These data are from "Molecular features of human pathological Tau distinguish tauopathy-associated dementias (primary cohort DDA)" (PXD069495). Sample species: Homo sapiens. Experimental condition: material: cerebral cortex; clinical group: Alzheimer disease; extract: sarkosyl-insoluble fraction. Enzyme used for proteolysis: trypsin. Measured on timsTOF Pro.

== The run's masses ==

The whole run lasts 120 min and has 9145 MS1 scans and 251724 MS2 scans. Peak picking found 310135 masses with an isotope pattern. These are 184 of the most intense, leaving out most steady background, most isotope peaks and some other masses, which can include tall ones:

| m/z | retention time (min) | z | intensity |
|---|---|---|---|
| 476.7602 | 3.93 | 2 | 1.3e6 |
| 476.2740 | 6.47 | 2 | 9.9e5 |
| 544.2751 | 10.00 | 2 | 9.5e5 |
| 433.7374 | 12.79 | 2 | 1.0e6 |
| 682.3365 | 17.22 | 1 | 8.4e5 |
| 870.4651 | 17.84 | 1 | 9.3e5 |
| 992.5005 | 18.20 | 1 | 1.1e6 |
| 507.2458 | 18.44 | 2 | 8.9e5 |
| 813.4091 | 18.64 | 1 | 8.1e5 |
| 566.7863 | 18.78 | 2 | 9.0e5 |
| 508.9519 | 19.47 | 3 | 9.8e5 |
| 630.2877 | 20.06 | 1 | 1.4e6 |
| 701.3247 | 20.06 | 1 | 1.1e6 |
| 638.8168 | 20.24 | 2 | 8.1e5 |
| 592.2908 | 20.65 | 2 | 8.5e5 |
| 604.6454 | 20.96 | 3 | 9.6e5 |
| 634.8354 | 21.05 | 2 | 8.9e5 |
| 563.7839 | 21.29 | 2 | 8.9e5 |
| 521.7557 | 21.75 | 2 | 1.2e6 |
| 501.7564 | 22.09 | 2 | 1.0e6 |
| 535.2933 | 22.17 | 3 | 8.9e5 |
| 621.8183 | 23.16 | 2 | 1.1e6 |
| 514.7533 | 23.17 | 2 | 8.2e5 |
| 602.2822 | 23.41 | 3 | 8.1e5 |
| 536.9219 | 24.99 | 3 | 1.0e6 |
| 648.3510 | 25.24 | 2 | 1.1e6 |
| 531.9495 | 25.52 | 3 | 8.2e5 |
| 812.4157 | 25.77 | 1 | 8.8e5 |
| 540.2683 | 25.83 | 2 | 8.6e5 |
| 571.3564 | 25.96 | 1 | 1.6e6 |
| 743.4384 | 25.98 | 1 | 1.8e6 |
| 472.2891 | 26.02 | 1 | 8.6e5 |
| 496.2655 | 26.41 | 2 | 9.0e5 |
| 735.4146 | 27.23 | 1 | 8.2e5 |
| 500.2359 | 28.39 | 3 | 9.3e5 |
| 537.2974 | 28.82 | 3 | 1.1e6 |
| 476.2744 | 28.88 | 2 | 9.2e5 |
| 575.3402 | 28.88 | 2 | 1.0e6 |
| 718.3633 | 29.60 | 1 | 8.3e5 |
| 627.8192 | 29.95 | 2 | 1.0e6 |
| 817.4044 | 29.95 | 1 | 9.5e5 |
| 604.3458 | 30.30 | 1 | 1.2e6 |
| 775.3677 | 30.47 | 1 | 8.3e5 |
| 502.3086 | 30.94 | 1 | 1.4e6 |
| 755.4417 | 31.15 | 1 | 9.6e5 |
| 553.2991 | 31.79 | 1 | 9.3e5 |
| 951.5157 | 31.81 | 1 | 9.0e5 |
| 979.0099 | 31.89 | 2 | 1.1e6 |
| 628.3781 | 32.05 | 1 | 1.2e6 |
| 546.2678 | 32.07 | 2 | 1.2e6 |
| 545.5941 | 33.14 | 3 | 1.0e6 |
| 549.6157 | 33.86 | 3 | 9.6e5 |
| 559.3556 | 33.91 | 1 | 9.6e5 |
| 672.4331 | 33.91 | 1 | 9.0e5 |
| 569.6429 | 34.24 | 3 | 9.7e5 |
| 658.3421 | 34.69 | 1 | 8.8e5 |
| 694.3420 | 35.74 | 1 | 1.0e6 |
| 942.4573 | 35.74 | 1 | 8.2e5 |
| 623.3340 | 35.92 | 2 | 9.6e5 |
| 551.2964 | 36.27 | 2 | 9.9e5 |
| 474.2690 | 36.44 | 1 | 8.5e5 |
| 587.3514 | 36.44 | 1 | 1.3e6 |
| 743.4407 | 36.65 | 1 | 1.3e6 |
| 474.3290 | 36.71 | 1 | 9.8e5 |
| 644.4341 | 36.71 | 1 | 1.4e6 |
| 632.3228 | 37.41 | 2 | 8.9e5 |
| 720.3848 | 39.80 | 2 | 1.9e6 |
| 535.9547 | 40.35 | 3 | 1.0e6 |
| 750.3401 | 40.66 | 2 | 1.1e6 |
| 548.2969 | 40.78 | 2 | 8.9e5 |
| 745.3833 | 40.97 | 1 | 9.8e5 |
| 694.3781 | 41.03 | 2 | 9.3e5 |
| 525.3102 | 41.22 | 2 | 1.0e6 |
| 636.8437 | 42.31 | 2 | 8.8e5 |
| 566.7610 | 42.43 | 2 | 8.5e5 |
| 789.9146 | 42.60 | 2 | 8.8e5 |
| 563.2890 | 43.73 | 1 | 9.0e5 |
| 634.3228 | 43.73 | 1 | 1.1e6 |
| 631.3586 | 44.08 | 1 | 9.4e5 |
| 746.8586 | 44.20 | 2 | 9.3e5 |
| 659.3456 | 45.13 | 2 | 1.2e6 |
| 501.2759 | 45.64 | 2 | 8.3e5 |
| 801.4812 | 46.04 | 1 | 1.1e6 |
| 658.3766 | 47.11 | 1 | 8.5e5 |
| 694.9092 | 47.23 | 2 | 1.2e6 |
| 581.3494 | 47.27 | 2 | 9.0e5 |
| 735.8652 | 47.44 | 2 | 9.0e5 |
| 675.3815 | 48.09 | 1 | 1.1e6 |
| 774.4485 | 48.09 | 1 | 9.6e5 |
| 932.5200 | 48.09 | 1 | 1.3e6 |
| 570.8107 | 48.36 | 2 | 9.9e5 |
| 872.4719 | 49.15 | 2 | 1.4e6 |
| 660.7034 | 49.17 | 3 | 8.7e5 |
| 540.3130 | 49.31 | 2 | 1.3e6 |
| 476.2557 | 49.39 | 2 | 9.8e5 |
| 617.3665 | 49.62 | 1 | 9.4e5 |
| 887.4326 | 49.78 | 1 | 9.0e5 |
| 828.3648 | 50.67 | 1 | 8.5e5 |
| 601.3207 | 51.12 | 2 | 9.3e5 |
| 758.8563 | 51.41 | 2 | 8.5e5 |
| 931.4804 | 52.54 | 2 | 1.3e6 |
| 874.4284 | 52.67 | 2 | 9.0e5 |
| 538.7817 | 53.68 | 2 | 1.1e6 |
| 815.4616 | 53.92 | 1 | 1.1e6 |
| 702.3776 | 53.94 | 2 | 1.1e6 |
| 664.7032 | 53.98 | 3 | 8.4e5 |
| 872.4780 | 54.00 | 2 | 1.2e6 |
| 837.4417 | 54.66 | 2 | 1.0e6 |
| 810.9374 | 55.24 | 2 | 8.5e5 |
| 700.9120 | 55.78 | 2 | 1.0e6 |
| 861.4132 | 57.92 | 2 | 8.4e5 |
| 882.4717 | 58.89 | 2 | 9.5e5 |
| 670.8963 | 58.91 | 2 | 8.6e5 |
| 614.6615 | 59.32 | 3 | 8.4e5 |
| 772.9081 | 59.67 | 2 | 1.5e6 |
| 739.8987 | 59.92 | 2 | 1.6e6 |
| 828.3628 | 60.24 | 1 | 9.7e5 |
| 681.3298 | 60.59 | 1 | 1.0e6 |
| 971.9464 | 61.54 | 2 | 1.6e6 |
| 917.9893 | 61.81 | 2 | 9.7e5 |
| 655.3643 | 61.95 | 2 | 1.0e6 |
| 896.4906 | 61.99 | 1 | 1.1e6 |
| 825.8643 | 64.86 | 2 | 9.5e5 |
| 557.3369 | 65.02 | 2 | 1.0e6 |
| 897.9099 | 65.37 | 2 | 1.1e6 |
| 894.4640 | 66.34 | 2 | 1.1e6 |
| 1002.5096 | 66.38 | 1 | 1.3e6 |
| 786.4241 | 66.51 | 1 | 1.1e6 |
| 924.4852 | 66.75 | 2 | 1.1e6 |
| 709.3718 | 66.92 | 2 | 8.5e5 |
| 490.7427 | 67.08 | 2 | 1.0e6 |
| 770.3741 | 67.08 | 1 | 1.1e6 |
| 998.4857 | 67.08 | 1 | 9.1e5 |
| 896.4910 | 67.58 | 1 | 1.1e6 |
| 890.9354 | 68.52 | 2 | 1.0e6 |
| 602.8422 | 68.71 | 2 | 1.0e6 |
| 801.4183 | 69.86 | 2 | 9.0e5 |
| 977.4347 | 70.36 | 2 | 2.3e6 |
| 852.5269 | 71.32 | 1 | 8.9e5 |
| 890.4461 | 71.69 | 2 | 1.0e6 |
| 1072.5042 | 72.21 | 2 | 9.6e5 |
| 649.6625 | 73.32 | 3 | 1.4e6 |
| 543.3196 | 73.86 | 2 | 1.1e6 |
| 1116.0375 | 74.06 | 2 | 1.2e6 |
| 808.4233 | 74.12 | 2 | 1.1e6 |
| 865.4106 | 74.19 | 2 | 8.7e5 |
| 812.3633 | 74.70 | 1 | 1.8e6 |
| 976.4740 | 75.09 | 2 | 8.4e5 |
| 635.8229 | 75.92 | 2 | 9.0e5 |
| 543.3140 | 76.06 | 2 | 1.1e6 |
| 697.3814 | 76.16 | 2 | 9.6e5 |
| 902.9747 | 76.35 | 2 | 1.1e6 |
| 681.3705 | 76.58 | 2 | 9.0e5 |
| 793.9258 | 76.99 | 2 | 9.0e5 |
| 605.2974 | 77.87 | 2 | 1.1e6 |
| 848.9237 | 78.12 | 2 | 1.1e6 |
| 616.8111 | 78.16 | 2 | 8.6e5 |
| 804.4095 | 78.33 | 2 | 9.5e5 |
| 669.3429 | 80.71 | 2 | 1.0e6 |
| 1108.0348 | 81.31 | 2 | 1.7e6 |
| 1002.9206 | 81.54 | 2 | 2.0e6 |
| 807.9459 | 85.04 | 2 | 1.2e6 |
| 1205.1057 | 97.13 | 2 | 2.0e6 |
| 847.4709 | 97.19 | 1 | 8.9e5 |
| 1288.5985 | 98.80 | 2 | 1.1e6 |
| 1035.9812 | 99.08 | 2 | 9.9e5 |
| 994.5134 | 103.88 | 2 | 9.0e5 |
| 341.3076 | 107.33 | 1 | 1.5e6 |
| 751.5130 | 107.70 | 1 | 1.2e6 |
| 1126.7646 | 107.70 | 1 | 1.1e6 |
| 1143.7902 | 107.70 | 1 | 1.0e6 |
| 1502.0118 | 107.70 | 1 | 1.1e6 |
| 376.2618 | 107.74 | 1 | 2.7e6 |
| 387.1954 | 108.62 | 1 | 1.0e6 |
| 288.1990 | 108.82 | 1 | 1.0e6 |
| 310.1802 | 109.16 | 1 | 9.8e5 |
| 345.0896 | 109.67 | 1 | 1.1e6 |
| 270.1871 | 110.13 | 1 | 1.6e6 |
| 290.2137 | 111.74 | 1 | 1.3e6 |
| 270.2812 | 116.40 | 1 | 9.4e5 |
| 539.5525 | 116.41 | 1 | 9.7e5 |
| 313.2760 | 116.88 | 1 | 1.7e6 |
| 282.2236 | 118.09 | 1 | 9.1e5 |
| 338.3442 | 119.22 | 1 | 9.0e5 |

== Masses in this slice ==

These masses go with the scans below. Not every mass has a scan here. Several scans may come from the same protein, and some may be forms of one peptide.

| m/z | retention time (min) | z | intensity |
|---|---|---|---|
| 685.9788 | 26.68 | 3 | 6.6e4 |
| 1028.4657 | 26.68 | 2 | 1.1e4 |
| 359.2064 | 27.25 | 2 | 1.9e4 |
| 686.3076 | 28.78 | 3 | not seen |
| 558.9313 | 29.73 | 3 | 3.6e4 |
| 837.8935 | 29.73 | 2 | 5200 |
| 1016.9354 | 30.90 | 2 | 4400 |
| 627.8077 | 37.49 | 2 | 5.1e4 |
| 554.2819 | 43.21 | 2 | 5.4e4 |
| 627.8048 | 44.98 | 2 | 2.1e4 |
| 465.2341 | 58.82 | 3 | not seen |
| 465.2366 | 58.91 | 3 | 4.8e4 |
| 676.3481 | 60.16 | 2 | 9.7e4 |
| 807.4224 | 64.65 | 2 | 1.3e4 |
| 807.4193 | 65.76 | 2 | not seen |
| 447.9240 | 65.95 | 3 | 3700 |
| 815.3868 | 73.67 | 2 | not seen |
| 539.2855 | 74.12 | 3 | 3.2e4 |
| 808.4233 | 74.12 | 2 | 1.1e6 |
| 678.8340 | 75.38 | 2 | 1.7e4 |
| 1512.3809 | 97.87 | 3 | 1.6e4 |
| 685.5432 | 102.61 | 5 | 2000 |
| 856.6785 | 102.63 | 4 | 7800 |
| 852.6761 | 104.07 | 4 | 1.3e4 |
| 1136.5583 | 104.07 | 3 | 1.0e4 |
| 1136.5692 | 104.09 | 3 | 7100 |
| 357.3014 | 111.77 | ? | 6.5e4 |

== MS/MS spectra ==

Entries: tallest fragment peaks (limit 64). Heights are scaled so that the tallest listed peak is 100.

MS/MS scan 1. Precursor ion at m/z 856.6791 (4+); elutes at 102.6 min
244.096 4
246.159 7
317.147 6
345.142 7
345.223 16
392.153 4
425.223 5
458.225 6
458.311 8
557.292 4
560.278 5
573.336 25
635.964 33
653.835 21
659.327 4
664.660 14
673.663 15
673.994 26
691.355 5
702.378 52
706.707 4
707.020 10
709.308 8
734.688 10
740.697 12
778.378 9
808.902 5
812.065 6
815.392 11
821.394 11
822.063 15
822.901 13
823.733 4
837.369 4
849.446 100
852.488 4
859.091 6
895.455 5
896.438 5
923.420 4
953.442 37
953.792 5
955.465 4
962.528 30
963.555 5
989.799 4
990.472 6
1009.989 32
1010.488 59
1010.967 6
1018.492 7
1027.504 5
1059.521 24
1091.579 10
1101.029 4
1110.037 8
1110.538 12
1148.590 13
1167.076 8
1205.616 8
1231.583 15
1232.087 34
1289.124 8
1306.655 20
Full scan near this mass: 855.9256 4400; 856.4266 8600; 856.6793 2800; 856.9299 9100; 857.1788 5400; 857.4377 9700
Assignments:
internal GGE: 244.096
y2: 246.159
internal TGGE: 345.142
y3: 345.223
y7++: 425.223
y4: 458.311
y5: 573.336
b16+++: 635.964
y12++: 653.835
b17+++: 673.663
b17+++ 13C: 673.994
y6: 702.378
b21+++: 778.378
y15-NH3++: 808.902
b22+++: 821.394
y7: 849.446
b23+++: 859.091
b16++: 953.442
y8: 962.528
b17++: 1009.989
b17++ 13C: 1010.488
b18++: 1059.521
y9: 1091.579
b19-H2O++: 1101.029
b19++: 1110.037
b19++ 13C: 1110.538
y10: 1148.590
b21++: 1167.076
y11: 1205.616
b22++: 1231.583
b22++ 13C: 1232.087
y12: 1306.655
Proposed sequence: LH[Oxidation]DSISEEGFHYLVFDLVTGGELFEDIVAR
Probability: 15%
Could also be: LHDSISEEGFH[Oxidation]YLVFDLVTGGELFEDIVAR - 15%
The site of the modification is ambiguous.
From: Calcium/calmodulin-dependent protein kinase type II subunit gamma (CAMK2G, Q13555) (or a close relative), if the peptide is right

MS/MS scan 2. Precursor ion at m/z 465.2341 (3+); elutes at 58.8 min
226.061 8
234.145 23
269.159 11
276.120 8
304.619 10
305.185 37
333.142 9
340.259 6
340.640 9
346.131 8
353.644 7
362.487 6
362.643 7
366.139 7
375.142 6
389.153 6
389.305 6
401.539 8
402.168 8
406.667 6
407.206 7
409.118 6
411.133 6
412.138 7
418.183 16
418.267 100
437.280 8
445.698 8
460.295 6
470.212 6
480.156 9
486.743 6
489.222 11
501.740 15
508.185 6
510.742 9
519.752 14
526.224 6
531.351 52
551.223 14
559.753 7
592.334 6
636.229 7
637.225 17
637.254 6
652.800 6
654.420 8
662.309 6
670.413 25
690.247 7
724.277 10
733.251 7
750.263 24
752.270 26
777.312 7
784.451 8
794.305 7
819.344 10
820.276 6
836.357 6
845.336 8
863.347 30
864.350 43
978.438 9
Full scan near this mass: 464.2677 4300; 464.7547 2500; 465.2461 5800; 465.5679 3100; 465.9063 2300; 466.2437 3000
Assignments:
y2: 234.145
y3: 305.185
internal LLL: 340.259
y4: 418.267
y5: 531.351
b6: 750.263
b7-H2O: 845.336
b7: 863.347
Proposed sequence: DLKPENLLLASK + an iron(III) ion in place of three protons (+52.911 Da) (site open)
Probability: 90%
From: Calcium/calmodulin-dependent protein kinase type II subunit gamma (CAMK2G, Q13555) (or a close relative)

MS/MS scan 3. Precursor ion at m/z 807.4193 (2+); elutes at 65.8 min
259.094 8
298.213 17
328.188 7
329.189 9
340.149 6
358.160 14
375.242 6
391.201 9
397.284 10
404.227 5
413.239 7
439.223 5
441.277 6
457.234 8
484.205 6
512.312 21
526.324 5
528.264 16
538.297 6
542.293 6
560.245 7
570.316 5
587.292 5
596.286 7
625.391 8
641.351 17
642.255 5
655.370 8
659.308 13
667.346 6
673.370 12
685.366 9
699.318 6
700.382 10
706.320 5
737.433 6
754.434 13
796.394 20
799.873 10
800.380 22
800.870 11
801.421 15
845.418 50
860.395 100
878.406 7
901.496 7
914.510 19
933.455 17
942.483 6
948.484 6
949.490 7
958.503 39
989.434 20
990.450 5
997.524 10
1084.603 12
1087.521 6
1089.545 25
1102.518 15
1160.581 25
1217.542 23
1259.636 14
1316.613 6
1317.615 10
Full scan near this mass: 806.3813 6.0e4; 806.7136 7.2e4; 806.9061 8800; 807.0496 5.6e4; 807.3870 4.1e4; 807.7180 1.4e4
Assignments:
b3: 298.213
internal LVD: 328.188
internal DLE-H2O: 340.149
internal DLE: 358.160
b4: 397.284
b5: 512.312
b6: 625.391
y6: 706.320
b7: 754.434
y8-CH4SO: 796.394
y8: 860.395
y9: 989.434
y10: 1102.518
y11: 1217.542
y12: 1316.613
y12 13C: 1317.615
Proposed sequence: AILVDLEPGT[Dehydrated]M[Oxidation]DSVR
Probability: 15%
Could also be: AILVDLEPGTM[Oxidation]DS[Dehydrated]VR - 10%; AILVDLEPGTM[Oxidation]D[Dehydrated]SVR - 10%
The site of the modification is ambiguous.
From: Tubulin beta-2A chain (TUBB2A, Q13885) (or a close relative), if the peptide is right

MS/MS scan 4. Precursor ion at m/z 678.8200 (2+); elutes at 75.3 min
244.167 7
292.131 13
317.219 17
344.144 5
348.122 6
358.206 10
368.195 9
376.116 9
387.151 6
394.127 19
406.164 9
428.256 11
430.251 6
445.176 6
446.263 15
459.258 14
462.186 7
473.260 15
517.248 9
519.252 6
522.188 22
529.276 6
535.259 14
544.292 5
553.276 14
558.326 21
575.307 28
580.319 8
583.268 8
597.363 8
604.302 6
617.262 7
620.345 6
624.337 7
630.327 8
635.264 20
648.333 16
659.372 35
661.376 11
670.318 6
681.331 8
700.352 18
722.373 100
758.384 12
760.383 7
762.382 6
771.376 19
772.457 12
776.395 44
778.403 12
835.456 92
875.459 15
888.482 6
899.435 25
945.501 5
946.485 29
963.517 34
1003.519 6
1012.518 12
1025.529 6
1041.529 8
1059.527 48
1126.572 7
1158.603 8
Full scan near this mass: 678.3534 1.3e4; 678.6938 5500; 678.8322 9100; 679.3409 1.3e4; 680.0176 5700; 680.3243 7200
Assignments:
internal YQ: 292.131
y3: 317.219
b3-H2O: 376.116
b3: 394.127
internal FEE: 406.164
y4-H2O: 428.256
y4: 446.263
y8-H2O++: 473.260
b4: 522.188
y5: 575.307
b5-H2O: 617.262
b5: 635.264
prec-NH3++: 670.318
y6: 722.373
y7: 835.456
y8-H2O: 945.501
y8-NH3: 946.485
y8: 963.517
y9: 1126.572
Proposed sequence: DDYQLFEELGK
Probability: 99%
From: Calcium/calmodulin-dependent protein kinase type II subunit gamma (CAMK2G, Q13555)

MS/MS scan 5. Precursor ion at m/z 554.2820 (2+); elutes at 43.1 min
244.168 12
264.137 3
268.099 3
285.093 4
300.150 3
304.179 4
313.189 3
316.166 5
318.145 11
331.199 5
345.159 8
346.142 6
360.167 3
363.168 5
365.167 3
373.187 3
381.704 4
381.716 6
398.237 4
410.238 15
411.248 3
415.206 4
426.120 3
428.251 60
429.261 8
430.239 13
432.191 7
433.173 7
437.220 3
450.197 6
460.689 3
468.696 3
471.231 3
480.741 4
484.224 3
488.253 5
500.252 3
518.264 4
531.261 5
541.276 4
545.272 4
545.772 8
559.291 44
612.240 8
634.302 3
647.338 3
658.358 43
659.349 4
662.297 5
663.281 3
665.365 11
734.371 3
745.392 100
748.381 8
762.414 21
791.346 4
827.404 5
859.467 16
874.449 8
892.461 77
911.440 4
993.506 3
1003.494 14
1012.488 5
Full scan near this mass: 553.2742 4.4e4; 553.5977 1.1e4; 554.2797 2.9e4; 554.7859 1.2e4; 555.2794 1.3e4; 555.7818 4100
Assignments:
y2: 244.168
y3-H2O: 313.189
y3: 331.199
b3-H2O: 345.159
b3-NH3: 346.142
b3: 363.168
y4-H2O: 410.238
y4: 428.251
b4-H2O: 432.191
b4-NH3: 433.173
b4: 450.197
y9-H2O++: 488.253
b5-H2O: 531.261
y5-H2O: 541.276
prec-H2O++: 545.272
prec-NH3++: 545.772
y5: 559.291
y6: 658.358
b6-H2O: 662.297
b6-NH3: 663.281
y7: 745.392
y8-H2O: 874.449
y8: 892.461
y9: 993.506
Proposed sequence: NTFSVMPSPK
Probability: 99%
From: Tubulin beta-2A chain (TUBB2A, Q13885) (or a close relative)

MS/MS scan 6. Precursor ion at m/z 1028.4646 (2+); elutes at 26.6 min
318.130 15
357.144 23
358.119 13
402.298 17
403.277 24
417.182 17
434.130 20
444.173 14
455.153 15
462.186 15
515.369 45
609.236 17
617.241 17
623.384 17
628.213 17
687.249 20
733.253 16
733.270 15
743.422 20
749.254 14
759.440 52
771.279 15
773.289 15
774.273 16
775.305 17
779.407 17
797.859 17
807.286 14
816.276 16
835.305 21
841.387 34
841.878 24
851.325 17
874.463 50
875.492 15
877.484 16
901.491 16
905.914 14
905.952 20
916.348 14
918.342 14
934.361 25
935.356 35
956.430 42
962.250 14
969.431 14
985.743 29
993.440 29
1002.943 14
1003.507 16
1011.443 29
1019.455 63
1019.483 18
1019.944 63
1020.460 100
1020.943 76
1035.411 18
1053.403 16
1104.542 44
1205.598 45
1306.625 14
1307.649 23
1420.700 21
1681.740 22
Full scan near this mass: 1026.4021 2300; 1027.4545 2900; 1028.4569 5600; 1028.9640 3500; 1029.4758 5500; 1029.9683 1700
Assignments:
internal STE: 318.130
b4-H2O: 357.144
b5-H2O: 444.173
b5: 462.186
y4: 515.369
b7-NH3: 733.253
y6: 759.440
y13++: 797.859
y14++: 841.387
b8: 851.325
y7: 874.463
y15++: 905.914
b9-H2O: 934.361
b9-NH3: 935.356
y16++: 956.430
y8: 1003.507
prec-H2O++: 1019.455
prec-NH3++: 1019.944
b10-H2O: 1035.411
b10: 1053.403
y9: 1104.542
y10: 1205.598
y11: 1306.625
y12: 1420.700
y14: 1681.740
Proposed sequence: GSTESC[Propionamide]NTTTEDEDLKVR
Probability: 99%
From: a variant or close relative of Calcium/calmodulin-dependent protein kinase type II subunit gamma (CAMK2G, Q13555)

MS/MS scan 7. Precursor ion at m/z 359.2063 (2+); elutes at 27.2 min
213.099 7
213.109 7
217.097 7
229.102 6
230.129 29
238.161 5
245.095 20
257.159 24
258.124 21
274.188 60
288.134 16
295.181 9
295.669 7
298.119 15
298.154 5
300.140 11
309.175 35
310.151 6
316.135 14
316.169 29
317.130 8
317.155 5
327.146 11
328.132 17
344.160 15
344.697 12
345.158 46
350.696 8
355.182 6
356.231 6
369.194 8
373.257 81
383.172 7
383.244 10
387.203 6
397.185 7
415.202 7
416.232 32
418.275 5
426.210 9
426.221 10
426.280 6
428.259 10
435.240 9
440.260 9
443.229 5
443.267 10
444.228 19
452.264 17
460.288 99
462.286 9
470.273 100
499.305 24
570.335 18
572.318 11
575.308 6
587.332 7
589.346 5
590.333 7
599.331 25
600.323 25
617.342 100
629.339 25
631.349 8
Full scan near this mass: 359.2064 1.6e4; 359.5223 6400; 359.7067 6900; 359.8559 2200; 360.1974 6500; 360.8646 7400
Assignments: nothing assigned
Proposed sequence: unassigned

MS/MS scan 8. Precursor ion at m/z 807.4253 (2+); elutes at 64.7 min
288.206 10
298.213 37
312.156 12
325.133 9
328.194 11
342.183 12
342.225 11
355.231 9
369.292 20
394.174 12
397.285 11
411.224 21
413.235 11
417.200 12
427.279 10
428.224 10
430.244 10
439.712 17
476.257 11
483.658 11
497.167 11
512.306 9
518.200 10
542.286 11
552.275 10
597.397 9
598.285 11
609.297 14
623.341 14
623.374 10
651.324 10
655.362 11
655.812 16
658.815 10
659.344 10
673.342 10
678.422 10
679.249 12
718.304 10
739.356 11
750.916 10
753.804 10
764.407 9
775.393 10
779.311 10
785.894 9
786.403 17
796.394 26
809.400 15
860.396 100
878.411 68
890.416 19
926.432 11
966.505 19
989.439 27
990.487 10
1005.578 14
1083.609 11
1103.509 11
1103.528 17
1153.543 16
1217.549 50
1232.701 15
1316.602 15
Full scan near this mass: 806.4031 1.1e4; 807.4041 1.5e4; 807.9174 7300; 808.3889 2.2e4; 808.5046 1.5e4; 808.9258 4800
Assignments:
b3: 298.213
b4: 397.285
y8++: 439.712
b5: 512.306
y12++: 658.815
y8-H2O: 860.396
y8: 878.411
y9: 989.439
y11: 1217.549
y12: 1316.602
Proposed sequence: AILVDLE[Dehydrated]P[Oxidation]GTMDSVR
Probability: 25%
Could also be: AILVDLE[Dehydrated]PGTM[Oxidation]DSVR - 5%
The site of the modification is ambiguous.
From: Tubulin beta-2A chain (TUBB2A, Q13885) (or a close relative), if the peptide is right

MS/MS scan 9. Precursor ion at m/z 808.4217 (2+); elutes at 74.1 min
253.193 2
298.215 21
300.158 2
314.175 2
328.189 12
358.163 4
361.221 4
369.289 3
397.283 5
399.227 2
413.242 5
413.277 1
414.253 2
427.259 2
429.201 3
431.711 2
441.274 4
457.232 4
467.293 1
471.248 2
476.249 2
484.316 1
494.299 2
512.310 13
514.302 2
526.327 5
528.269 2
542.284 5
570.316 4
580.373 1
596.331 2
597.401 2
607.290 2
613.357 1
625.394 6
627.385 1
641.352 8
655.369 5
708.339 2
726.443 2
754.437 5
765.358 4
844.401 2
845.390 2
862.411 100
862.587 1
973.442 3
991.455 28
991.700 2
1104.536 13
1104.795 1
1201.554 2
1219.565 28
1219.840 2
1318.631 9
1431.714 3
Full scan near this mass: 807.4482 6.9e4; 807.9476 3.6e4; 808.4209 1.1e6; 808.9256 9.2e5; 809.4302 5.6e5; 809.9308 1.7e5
Assignments:
b3: 298.215
internal LVD: 328.189
internal DLE: 358.163
y3: 361.221
a4: 369.289
b4: 397.283
y8++: 431.711
internal ILVD: 441.274
internal VDLE: 457.232
y4: 476.249
a5: 484.316
b5-H2O: 494.299
b5: 512.310
a6: 597.401
y5: 607.290
b6: 625.394
y6: 708.339
a7: 726.443
b7: 754.437
y7: 765.358
y8-H2O: 844.401
y8-NH3: 845.390
y8: 862.411
y9-H2O: 973.442
y9: 991.455
y10: 1104.536
y11-H2O: 1201.554
y11: 1219.565
y12: 1318.631
y13: 1431.714
Proposed sequence: AILVDLEPGTMDSVR
Probability: 99%
From: Tubulin beta-2A chain (TUBB2A, Q13885) (or a close relative)

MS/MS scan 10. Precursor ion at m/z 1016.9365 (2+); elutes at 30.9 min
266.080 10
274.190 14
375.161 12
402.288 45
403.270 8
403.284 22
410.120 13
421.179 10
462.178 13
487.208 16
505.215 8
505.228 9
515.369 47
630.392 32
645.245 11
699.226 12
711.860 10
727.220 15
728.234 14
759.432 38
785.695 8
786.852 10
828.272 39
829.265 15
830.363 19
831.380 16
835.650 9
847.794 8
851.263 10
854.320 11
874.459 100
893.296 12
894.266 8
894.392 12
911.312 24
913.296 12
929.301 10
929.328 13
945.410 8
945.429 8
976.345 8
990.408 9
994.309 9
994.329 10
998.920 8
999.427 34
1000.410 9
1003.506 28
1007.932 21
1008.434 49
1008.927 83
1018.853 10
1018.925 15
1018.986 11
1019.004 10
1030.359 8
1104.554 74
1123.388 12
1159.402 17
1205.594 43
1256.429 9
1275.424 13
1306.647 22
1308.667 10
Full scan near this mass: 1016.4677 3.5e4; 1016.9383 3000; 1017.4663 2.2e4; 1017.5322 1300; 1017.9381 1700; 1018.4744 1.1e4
Against scan 6, this peptide measures about 23.06 Da lighter. The peaks in common include that scan's b5, y4, y6, y7, y8, y9, y10 and y11. Moved by the same mass, divided by the ion's charge: that scan's b8 to 828.272, b10 to 1030.359, y15++ to 894.392.
Assignments:
y2: 274.190
y3: 402.288
b5: 462.178
y4: 515.369
y5: 630.392
a7: 699.226
b7: 727.220
y6: 759.432
b8: 828.272
y7: 874.459
y15++: 894.392
b9-H2O: 911.312
b9: 929.328
y8: 1003.506
prec-H2O++: 1007.932
prec-NH3++: 1008.434
prec-NH3++ 13C: 1008.927
b10: 1030.359
y9: 1104.554
b11: 1159.402
y10: 1205.594
b12-H2O: 1256.429
y11: 1306.647
Proposed sequence: GSTESC[Trioxidation]NTTTEDEDLKVR
Probability: 85%
From: a variant or close relative of Calcium/calmodulin-dependent protein kinase type II subunit gamma (CAMK2G, Q13555)

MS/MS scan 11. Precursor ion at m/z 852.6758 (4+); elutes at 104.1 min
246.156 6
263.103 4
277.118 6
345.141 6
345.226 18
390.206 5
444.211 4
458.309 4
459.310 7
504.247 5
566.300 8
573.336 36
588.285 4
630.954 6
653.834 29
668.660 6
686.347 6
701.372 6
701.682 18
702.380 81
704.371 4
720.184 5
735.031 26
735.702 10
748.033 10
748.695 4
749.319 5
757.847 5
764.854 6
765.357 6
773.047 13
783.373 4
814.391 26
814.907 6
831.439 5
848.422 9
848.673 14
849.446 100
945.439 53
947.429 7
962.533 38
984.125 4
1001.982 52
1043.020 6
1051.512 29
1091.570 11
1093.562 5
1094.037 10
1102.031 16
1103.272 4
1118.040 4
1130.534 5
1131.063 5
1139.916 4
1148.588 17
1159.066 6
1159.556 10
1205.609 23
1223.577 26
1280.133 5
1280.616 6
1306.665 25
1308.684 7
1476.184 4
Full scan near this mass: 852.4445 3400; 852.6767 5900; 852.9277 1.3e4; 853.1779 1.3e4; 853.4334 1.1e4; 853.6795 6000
Assignments:
y2: 246.156
internal FD: 263.103
internal FE: 277.118
internal TGGE: 345.141
y3: 345.226
y4: 458.309
b5: 566.300
y5: 573.336
y12++: 653.834
y6: 702.380
b19+++: 735.031
b13++: 764.854
b13++ 13C: 765.357
b21+++: 773.047
b14++: 814.391
y7-H2O: 831.439
prec-NH3++++: 848.422
prec-NH3++++ 13C: 848.673
y7: 849.446
b16++: 945.439
y8: 962.533
b26+++: 984.125
b17++: 1001.982
b18++: 1051.512
y9: 1091.570
b19++: 1102.031
b20++: 1130.534
y10: 1148.588
b21++: 1159.066
y11: 1205.609
b22++: 1223.577
b23++: 1280.133
y12: 1306.665
Proposed sequence: LHDSISEEGFHYLVFDLVTGGELFEDIVAR
Probability: 99%
From: Calcium/calmodulin-dependent protein kinase type II subunit gamma (CAMK2G, Q13555) (or a close relative)

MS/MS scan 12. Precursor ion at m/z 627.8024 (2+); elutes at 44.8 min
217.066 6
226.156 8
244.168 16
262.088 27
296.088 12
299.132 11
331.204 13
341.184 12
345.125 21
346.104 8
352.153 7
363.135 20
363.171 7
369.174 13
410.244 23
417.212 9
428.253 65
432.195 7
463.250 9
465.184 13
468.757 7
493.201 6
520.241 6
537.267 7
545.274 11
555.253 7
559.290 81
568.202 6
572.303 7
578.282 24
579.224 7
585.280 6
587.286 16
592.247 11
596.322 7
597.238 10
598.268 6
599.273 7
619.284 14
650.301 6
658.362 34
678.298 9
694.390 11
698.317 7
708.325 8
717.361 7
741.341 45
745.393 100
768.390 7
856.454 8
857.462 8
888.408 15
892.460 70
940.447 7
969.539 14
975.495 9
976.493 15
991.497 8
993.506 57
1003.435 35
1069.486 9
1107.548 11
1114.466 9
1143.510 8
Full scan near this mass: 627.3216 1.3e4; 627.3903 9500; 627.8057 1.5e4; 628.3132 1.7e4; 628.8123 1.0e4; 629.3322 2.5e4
Compared with scan 5, this peptide measures about 147.04 Da heavier. The peaks in common include scan 5's y2, y3, y4, y5, y6, y7, y8 and y9. Moved by the same mass: scan 5's b4 to 597.238 (b5 here).
Assignments:
y2-H2O: 226.156
y2: 244.168
b2: 262.088
y3: 331.204
b3-H2O: 345.125
b3-NH3: 346.104
b3: 363.135
internal NTF: 363.171
y4-H2O: 410.244
y4: 428.253
y10-H2O++: 545.274
y5: 559.290
b5-H2O: 579.224
b5: 597.238
prec-NH3++: 619.284
y6: 658.362
b6-H2O: 678.298
y7: 745.393
y8: 892.460
y9-H2O: 975.495
y9-NH3: 976.493
y9: 993.506
y10: 1107.548
Proposed sequence: M[Oxidation]NTFSVMPSPK
Probability: 99%
From: Tubulin beta-2A chain (TUBB2A, Q13885) (or a close relative)

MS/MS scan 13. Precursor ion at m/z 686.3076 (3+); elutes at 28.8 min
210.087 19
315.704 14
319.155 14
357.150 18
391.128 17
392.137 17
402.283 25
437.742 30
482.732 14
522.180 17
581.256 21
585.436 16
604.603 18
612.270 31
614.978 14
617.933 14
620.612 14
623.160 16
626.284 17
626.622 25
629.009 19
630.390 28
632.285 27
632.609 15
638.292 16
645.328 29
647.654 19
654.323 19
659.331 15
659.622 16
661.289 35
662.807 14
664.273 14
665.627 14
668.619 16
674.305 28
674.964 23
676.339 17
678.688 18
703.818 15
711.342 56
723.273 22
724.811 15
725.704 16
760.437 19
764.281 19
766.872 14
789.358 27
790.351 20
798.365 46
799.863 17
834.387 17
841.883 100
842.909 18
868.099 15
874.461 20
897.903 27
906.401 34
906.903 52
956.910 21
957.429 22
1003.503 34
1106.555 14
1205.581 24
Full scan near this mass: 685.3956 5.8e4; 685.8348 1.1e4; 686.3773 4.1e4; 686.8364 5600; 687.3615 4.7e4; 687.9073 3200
Relative to scan 6, the neutral mass is about 0.99 Da heavier. Recurring here: scan 6's y7, y8 and y10. Moved by the same mass, divided by the ion's charge: scan 6's y13++ to 798.365, y14++ to 841.883, y15++ to 906.401, y16++ to 956.910.
Assignments:
y5++: 315.704
internal ESC[Propionamide]: 391.128
y3: 402.283
y7++: 437.742
y15+++: 604.603
y5: 630.390
y12++: 711.342
y13-H2O++: 789.358
y13++: 798.365
y14++: 841.883
y7: 874.461
y15-NH3++: 897.903
y15++: 906.401
y15++ 13C: 906.903
y16++: 956.910
y8: 1003.503
y10: 1205.581
Proposed sequence: GSTESC[Propionamide]N[Deamidated]TTTEDEDLKVR
Probability: 80%
From: a variant or close relative of Calcium/calmodulin-dependent protein kinase type II subunit gamma (CAMK2G, Q13555), if the peptide is right

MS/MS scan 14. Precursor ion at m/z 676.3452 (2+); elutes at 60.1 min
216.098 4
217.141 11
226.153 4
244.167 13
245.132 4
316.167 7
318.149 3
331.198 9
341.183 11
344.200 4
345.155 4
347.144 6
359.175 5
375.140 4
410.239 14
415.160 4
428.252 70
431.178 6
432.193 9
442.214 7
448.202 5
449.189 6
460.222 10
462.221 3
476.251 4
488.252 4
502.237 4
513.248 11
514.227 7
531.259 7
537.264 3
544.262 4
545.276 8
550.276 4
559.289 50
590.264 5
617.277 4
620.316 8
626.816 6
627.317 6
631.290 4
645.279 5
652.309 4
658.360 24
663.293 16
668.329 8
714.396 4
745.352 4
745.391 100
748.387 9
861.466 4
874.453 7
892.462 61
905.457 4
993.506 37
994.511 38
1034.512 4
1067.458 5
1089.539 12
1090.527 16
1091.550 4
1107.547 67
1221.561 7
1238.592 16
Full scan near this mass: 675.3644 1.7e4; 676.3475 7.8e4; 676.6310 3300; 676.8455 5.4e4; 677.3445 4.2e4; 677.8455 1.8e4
Against scan 5, the neutral mass is about 244.13 Da heavier. Recurring here: that scan's y2, y3, y4, y5, y6, y7, y8 and y9.
Assignments:
internal NT: 216.098
y2-H2O: 226.153
y2: 244.167
b2: 245.132
internal SVM: 318.149
y3: 331.198
b3: 359.175
y4-H2O: 410.239
y4: 428.252
b4-H2O: 442.214
b4: 460.222
y9-H2O++: 488.252
y10-H2O++: 545.276
y5: 559.289
b5-NH3: 590.264
y6: 658.360
y7: 745.391
y8-H2O: 874.453
y8: 892.462
y9: 993.506
y9 13C: 994.511
y10-H2O: 1089.539
y10: 1107.547
y11-NH3: 1221.561
y11: 1238.592
Proposed sequence: IMNTFSVMPSPK
Probability: 99%
From: Tubulin beta-2A chain (TUBB2A, Q13885) (or a close relative)

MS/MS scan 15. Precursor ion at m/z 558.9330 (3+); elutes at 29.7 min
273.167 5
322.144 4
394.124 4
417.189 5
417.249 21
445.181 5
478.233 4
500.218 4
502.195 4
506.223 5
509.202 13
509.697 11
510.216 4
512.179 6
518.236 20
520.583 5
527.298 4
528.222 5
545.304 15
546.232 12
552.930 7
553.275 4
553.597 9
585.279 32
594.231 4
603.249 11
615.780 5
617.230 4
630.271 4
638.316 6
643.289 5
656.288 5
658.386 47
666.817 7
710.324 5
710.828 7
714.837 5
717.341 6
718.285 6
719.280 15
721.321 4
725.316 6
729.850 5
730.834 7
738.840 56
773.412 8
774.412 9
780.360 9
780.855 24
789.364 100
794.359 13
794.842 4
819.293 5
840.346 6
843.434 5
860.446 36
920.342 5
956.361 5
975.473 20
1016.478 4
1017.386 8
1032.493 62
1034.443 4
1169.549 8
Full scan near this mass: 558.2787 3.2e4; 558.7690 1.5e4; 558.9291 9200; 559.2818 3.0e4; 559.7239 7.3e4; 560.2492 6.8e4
Assignments:
b6++: 322.144
y3: 417.249
internal GSYH: 445.181
b5: 506.223
b10++: 509.202
y4-H2O: 527.298
y4: 545.304
prec-H2O+++: 552.930
y10++: 585.279
b6: 643.289
y5: 658.386
y11++: 666.817
y12++: 710.324
y12++ 13C: 710.828
y13++: 738.840
y6: 773.412
y14-H2O++: 780.360
y14-NH3++: 780.855
y14++: 789.364
y7: 860.446
y8: 975.473
b10: 1017.386
y9: 1032.493
y10: 1169.549
Proposed sequence: PTGSYHGDSDLQLER
Probability: 99%
From: Tubulin beta-2A chain (TUBB2A, Q13885) (or a close relative)

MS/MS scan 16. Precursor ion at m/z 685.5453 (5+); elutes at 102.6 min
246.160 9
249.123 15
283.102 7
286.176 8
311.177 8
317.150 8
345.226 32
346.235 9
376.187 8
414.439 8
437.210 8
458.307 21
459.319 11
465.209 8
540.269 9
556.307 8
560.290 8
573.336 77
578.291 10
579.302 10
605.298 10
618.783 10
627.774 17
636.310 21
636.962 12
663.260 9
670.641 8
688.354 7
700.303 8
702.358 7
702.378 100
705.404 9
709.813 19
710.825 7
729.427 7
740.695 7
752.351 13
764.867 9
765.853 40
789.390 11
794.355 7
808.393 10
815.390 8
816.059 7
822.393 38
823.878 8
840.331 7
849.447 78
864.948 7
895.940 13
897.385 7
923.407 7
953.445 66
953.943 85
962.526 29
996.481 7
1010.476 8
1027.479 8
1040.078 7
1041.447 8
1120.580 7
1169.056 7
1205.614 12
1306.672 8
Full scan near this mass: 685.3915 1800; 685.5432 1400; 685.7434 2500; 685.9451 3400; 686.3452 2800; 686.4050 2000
Assignments:
y2: 246.160
y3: 345.226
internal FDL: 376.187
y4: 458.307
y5-NH3: 556.307
y5: 573.336
y6: 702.378
b14++: 822.393
y7: 849.447
b15++: 895.940
b16++: 953.445
b16++ 13C: 953.943
y8: 962.526
y11: 1205.614
y12: 1306.672
Proposed sequence: LHDSISEEGFH[Oxidation]YLVFDLVTGGELFEDIVAR
Probability: 20%
Could also be: LH[Oxidation]DSISEEGFHYLVFDLVTGGELFEDIVAR - 15%
The site of the modification is ambiguous.
From: Calcium/calmodulin-dependent protein kinase type II subunit gamma (CAMK2G, Q13555) (or a close relative), if the peptide is right

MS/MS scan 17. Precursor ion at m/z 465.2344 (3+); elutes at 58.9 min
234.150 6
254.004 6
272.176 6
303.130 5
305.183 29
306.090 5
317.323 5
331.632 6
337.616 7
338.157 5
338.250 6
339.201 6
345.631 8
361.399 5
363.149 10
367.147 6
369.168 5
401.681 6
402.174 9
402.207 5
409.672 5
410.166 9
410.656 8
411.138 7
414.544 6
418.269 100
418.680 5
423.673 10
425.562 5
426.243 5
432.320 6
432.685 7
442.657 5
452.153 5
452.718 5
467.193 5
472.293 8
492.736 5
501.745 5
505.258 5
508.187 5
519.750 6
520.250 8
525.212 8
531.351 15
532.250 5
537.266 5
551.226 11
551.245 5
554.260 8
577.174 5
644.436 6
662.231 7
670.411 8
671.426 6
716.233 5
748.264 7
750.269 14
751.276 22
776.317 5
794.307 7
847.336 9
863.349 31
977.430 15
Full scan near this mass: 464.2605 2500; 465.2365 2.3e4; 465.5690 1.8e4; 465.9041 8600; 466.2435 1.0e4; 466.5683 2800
Assignments:
y3: 305.183
y4: 418.269
y5: 531.351
y6: 644.436
b6: 750.269
b7: 863.349
Proposed sequence: DLKPENLLLASK with an iron(III) ion in place of three protons (+52.911 Da); the site is not settled
Probability: 40%
From: Calcium/calmodulin-dependent protein kinase type II subunit gamma (CAMK2G, Q13555) (or a close relative), if the peptide is right

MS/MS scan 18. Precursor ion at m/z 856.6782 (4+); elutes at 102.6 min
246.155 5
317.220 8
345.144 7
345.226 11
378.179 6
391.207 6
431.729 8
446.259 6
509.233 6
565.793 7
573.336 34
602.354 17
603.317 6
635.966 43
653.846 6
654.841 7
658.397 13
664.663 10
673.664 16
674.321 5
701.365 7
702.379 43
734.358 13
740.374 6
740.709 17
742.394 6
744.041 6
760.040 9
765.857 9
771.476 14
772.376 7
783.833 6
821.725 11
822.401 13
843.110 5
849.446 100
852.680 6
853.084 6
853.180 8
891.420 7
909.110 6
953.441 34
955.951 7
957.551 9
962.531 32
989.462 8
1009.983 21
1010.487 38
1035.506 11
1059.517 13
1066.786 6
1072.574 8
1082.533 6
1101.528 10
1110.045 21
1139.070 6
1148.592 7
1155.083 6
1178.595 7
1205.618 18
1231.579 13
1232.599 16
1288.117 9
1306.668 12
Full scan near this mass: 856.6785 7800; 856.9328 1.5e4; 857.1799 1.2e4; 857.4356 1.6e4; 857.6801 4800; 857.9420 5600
Assignments:
y2: 246.155
internal TGGE: 345.144
y3: 345.226
y10-H2O++: 565.793
y5: 573.336
y11++: 603.317
b16+++: 635.966
y12++: 653.846
b17+++: 673.664
y6: 702.379
b19+++: 740.374
b14++: 822.401
y7: 849.446
b16++: 953.441
y8: 962.531
b26+++: 989.462
b17++: 1009.983
b17++ 13C: 1010.487
b18++: 1059.517
b19++: 1110.045
y10: 1148.592
y20++: 1155.083
y11: 1205.618
b22++: 1231.579
b23++: 1288.117
y12: 1306.668
Proposed sequence: LHDSISEEGFH[Oxidation]YLVFDLVTGGELFEDIVAR
Probability: 20%
Could also be: LH[Oxidation]DSISEEGFHYLVFDLVTGGELFEDIVAR - 15%
The site of the modification is ambiguous.
From: Calcium/calmodulin-dependent protein kinase type II subunit gamma (CAMK2G, Q13555) (or a close relative), if the peptide is right

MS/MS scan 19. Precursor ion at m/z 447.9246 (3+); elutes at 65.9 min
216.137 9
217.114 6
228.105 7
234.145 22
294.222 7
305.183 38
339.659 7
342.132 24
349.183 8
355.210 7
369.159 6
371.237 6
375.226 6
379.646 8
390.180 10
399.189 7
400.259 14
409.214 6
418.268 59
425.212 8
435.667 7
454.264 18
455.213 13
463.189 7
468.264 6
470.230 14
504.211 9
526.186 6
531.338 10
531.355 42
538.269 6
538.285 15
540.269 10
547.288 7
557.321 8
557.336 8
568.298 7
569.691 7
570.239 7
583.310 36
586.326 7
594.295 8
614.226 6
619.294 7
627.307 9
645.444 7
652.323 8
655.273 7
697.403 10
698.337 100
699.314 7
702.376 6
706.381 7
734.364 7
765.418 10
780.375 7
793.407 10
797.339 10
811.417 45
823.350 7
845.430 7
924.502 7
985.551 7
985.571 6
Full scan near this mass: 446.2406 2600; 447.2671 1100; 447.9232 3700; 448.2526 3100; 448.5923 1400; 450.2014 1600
Compared with scan 2, the neutral mass is about 51.93 Da lighter. Shared peaks include scan 2's y2, y3, y4 and y5. Shifted by that mass: that scan's b6 to 698.337, b7 to 811.417.
Assignments:
y2-H2O: 216.137
y2: 234.145
y3: 305.183
internal PEN[Deamidated]: 342.132
y4-H2O: 400.259
y4: 418.268
b4: 454.264
internal PEN[Deamidated]L: 455.213
y5: 531.355
y10++: 557.336
internal PEN[Deamidated]LL: 568.298
b5: 583.310
b6: 698.337
b7-H2O: 793.407
b7: 811.417
b8: 924.502
y9: 985.551
Proposed sequence: DLKPEN[Deamidated]LLLASK
Probability: 99%
From: Calcium/calmodulin-dependent protein kinase type II subunit gamma (CAMK2G, Q13555) (or a close relative)

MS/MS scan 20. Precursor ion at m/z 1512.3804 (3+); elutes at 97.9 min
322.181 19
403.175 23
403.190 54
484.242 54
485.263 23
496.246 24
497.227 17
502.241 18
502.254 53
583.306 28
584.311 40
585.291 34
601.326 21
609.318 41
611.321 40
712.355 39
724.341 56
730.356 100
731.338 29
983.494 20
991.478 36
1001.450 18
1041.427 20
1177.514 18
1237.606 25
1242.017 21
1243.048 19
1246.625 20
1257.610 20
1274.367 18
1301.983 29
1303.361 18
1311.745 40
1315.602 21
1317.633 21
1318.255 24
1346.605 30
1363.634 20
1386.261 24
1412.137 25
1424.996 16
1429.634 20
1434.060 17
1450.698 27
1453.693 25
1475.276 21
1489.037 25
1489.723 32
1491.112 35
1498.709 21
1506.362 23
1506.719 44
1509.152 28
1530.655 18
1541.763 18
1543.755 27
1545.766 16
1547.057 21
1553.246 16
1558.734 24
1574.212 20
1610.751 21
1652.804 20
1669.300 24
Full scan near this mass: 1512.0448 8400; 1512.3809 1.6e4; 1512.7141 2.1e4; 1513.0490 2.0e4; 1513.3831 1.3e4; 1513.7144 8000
Assignments:
b4: 403.175
b5-H2O: 484.242
b5: 502.254
b6-H2O: 583.306
b6: 601.326
y4: 609.318
b7-H2O: 712.355
y5: 724.341
b7: 730.356
y19++: 1177.514
y20++: 1242.017
y10: 1315.602
y23++: 1412.137
prec-H2O+++: 1506.362
prec-NH3+++: 1506.719
b28++: 1553.246
b15-NH3: 1558.734
b29++: 1610.751
Proposed sequence: VSDTVVEPYNATLSVHQLVENTDETYSIDN[Deamidated]EALYDIC[Propionamide]FR
Probability: 40%
Could also be: VSDTVVEPYNATLSVHQLVEN[Deamidated]TDETYSIDNEALYDIC[Propionamide]FR - 15%; VSDTVVEPYNATLSVHQLVENTDETYSIDNEALYDIC[Propionamide]FR at M+1 - 15%; VSDTVVEPYN[Deamidated]ATLSVHQLVENTDETYSIDNEALYDIC[Propionamide]FR - 5%
From: Tubulin beta-2A chain (TUBB2A, Q13885), if the peptide is right

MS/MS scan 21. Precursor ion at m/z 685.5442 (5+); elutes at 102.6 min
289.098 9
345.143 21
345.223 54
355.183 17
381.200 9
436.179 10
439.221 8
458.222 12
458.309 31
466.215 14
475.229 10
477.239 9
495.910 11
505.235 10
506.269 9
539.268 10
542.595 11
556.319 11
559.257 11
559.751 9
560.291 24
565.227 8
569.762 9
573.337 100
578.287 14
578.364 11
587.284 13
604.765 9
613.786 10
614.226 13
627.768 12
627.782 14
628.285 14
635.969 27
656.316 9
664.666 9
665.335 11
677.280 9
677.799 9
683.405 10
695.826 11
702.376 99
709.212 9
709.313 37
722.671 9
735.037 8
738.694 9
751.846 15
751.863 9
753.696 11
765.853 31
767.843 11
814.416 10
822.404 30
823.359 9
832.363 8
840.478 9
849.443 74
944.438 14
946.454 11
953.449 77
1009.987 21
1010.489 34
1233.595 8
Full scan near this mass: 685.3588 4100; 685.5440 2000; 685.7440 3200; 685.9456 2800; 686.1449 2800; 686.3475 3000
Assignments:
internal TGGE: 345.143
y3: 345.223
y4: 458.309
y5-NH3: 556.319
y5: 573.337
b16+++: 635.969
y6: 702.376
b14++: 822.404
y7: 849.443
b16-H2O++: 944.438
b16++: 953.449
b17++: 1009.987
b17++ 13C: 1010.489
Proposed sequence: LHDSISEEGFH[Oxidation]YLVFDLVTGGELFEDIVAR
Probability: 20%
Could also be: LH[Oxidation]DSISEEGFHYLVFDLVTGGELFEDIVAR - 15%
The site of the modification is ambiguous.
From: Calcium/calmodulin-dependent protein kinase type II subunit gamma (CAMK2G, Q13555) (or a close relative), if the peptide is right

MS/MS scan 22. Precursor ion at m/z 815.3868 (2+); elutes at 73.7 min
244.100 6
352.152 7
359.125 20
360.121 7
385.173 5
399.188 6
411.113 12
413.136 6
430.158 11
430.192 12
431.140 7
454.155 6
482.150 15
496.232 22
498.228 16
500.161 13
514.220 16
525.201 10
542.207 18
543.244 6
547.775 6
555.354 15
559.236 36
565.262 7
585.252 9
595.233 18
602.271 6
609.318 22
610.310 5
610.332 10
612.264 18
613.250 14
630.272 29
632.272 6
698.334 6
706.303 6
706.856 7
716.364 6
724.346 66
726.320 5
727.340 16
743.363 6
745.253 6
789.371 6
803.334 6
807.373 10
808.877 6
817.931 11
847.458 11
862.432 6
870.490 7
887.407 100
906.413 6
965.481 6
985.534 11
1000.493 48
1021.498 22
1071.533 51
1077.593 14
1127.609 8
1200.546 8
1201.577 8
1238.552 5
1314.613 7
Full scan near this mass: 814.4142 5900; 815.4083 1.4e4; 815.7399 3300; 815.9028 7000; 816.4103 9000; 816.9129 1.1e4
Assignments:
internal DNEA: 430.158
b4: 430.192
y3: 496.232
b5-NH3: 542.207
b5: 559.236
y4: 609.318
b6-H2O: 612.264
b6-NH3: 613.250
b6: 630.272
y5: 724.346
b7: 743.363
y6: 887.407
b8: 906.413
y7: 1000.493
y8: 1071.533
y10: 1314.613
Proposed sequence: SIDNEALYDIC[Propionamide]FR
Probability: 99%
From: Tubulin beta-2A chain (TUBB2A, Q13885)

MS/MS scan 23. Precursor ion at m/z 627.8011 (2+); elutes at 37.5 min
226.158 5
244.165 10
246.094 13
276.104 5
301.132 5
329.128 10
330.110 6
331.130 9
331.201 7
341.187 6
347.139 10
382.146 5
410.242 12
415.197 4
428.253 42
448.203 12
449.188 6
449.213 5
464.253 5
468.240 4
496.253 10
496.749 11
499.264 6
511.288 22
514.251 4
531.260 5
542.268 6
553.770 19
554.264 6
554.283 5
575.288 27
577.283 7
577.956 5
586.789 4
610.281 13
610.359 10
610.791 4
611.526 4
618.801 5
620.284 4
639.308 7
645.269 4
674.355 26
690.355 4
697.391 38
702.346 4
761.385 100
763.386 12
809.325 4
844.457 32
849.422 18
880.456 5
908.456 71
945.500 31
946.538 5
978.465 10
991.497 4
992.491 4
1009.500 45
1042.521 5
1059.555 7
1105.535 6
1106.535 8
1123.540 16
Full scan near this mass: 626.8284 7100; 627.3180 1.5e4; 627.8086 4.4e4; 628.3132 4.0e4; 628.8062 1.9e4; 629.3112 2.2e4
The same precursor as scan 12, but 7 min earlier. A modification may sit on another residue here, which would move the fragments between the two sites. Recurring here: that scan's y2, y3 and y4.
Assignments:
y2: 244.165
b2: 246.094
b3-H2O: 329.128
b3-NH3: 330.110
y3: 331.201
b3: 347.139
y4-H2O: 410.242
y4: 428.253
y9-H2O++: 496.253
y9-NH3++: 496.749
y5-CH4SO: 511.288
y10-NH3++: 553.770
y5: 575.288
y6-CH4SO: 610.359
prec-H2O++: 618.801
y6: 674.355
y7-CH4SO: 697.391
y7: 761.385
b7-H2O: 809.325
y8-CH4SO: 844.457
y8: 908.456
y9-CH4SO: 945.500
y9-H2O: 991.497
y9-NH3: 992.491
y9: 1009.500
y10-CH4SO: 1059.555
y10-H2O: 1105.535
y10-NH3: 1106.535
y10: 1123.540
Proposed sequence: MNTFSVM[Oxidation]PSPK
Probability: 99%
From: Tubulin beta-2A chain (TUBB2A, Q13885) (or a close relative)

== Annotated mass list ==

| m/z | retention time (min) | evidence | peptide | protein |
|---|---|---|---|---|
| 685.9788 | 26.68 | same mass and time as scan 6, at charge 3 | GSTESC[Propionamide]NTTTEDEDLKVR | a variant or close relative of CAMK2G |
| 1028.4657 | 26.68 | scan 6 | GSTESC[Propionamide]NTTTEDEDLKVR | a variant or close relative of CAMK2G |
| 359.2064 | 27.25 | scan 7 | no label | - |
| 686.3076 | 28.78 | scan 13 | GSTESC[Propionamide]N[Deamidated]TTTEDEDLKVR (uncertain) | a variant or close relative of CAMK2G, if the peptide is right |
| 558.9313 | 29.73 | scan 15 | PTGSYHGDSDLQLER | TUBB2A (or a close relative) |
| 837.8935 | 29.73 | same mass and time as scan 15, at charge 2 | PTGSYHGDSDLQLER | TUBB2A (or a close relative) |
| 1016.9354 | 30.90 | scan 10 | GSTESC[Trioxidation]NTTTEDEDLKVR | a variant or close relative of CAMK2G |
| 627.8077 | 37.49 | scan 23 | MNTFSVM[Oxidation]PSPK | TUBB2A (or a close relative) |
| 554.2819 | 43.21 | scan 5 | NTFSVMPSPK | TUBB2A (or a close relative) |
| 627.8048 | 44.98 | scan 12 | M[Oxidation]NTFSVMPSPK | TUBB2A (or a close relative) |
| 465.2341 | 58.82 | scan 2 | DLKPENLLLASK + an iron(III) ion in place of three protons (+52.911 Da) (site open) | CAMK2G (or a close relative) |
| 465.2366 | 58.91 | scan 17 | DLKPENLLLASK plus an iron(III) ion in place of three protons (+52.911 Da), site not determined (only a guess) | CAMK2G (or a close relative), if the peptide is right |
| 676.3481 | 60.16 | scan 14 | IMNTFSVMPSPK | TUBB2A (or a close relative) |
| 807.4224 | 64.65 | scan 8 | AILVDLE[Dehydrated]P[Oxidation]GTMDSVR (only a guess) | TUBB2A (or a close relative), if the peptide is right |
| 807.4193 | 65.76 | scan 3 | AILVDLEPGT[Dehydrated]M[Oxidation]DSVR (only a guess) | TUBB2A (or a close relative), if the peptide is right |
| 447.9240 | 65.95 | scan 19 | DLKPEN[Deamidated]LLLASK | CAMK2G (or a close relative) |
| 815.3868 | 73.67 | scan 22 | SIDNEALYDIC[Propionamide]FR | TUBB2A |
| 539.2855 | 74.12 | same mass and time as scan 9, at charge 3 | AILVDLEPGTMDSVR | TUBB2A (or a close relative) |
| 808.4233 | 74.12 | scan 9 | AILVDLEPGTMDSVR | TUBB2A (or a close relative) |
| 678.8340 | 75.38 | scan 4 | DDYQLFEELGK | CAMK2G |
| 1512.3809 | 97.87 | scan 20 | VSDTVVEPYNATLSVHQLVENTDETYSIDN[Deamidated]EALYDIC[Propionamide]FR (only a guess) | TUBB2A, if the peptide is right |
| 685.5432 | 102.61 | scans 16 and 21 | LHDSISEEGFH[Oxidation]YLVFDLVTGGELFEDIVAR (only a guess) | CAMK2G (or a close relative), if the peptide is right |
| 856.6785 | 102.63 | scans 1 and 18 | LHDSISEEGFH[Oxidation]YLVFDLVTGGELFEDIVAR (only a guess) | CAMK2G (or a close relative), if the peptide is right |
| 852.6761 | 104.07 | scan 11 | LHDSISEEGFHYLVFDLVTGGELFEDIVAR | CAMK2G (or a close relative) |
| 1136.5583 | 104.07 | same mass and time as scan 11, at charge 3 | LHDSISEEGFHYLVFDLVTGGELFEDIVAR | CAMK2G (or a close relative) |
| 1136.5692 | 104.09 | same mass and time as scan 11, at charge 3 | LHDSISEEGFHYLVFDLVTGGELFEDIVAR | CAMK2G (or a close relative) |
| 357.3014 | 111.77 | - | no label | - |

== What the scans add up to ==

- Scans 2, 4, 6, 10, 11 and 19: 4 peptides of Calcium/calmodulin-dependent protein kinase type II subunit gamma (CAMK2G, Q13555) or of its close relatives. Scans 1, 13, 16, 17, 18 and 21 may belong here too.
- Scans 5, 9, 12, 14, 15, 22 and 23: 6 peptides of Tubulin beta-2A chain (TUBB2A, Q13885). These scans cover residues 32-46, 63-77, 163-174 and 201-213 of its 445 residues. 5 of the peptides could also come from a close relative. Scans 3, 8 and 20 may belong here too.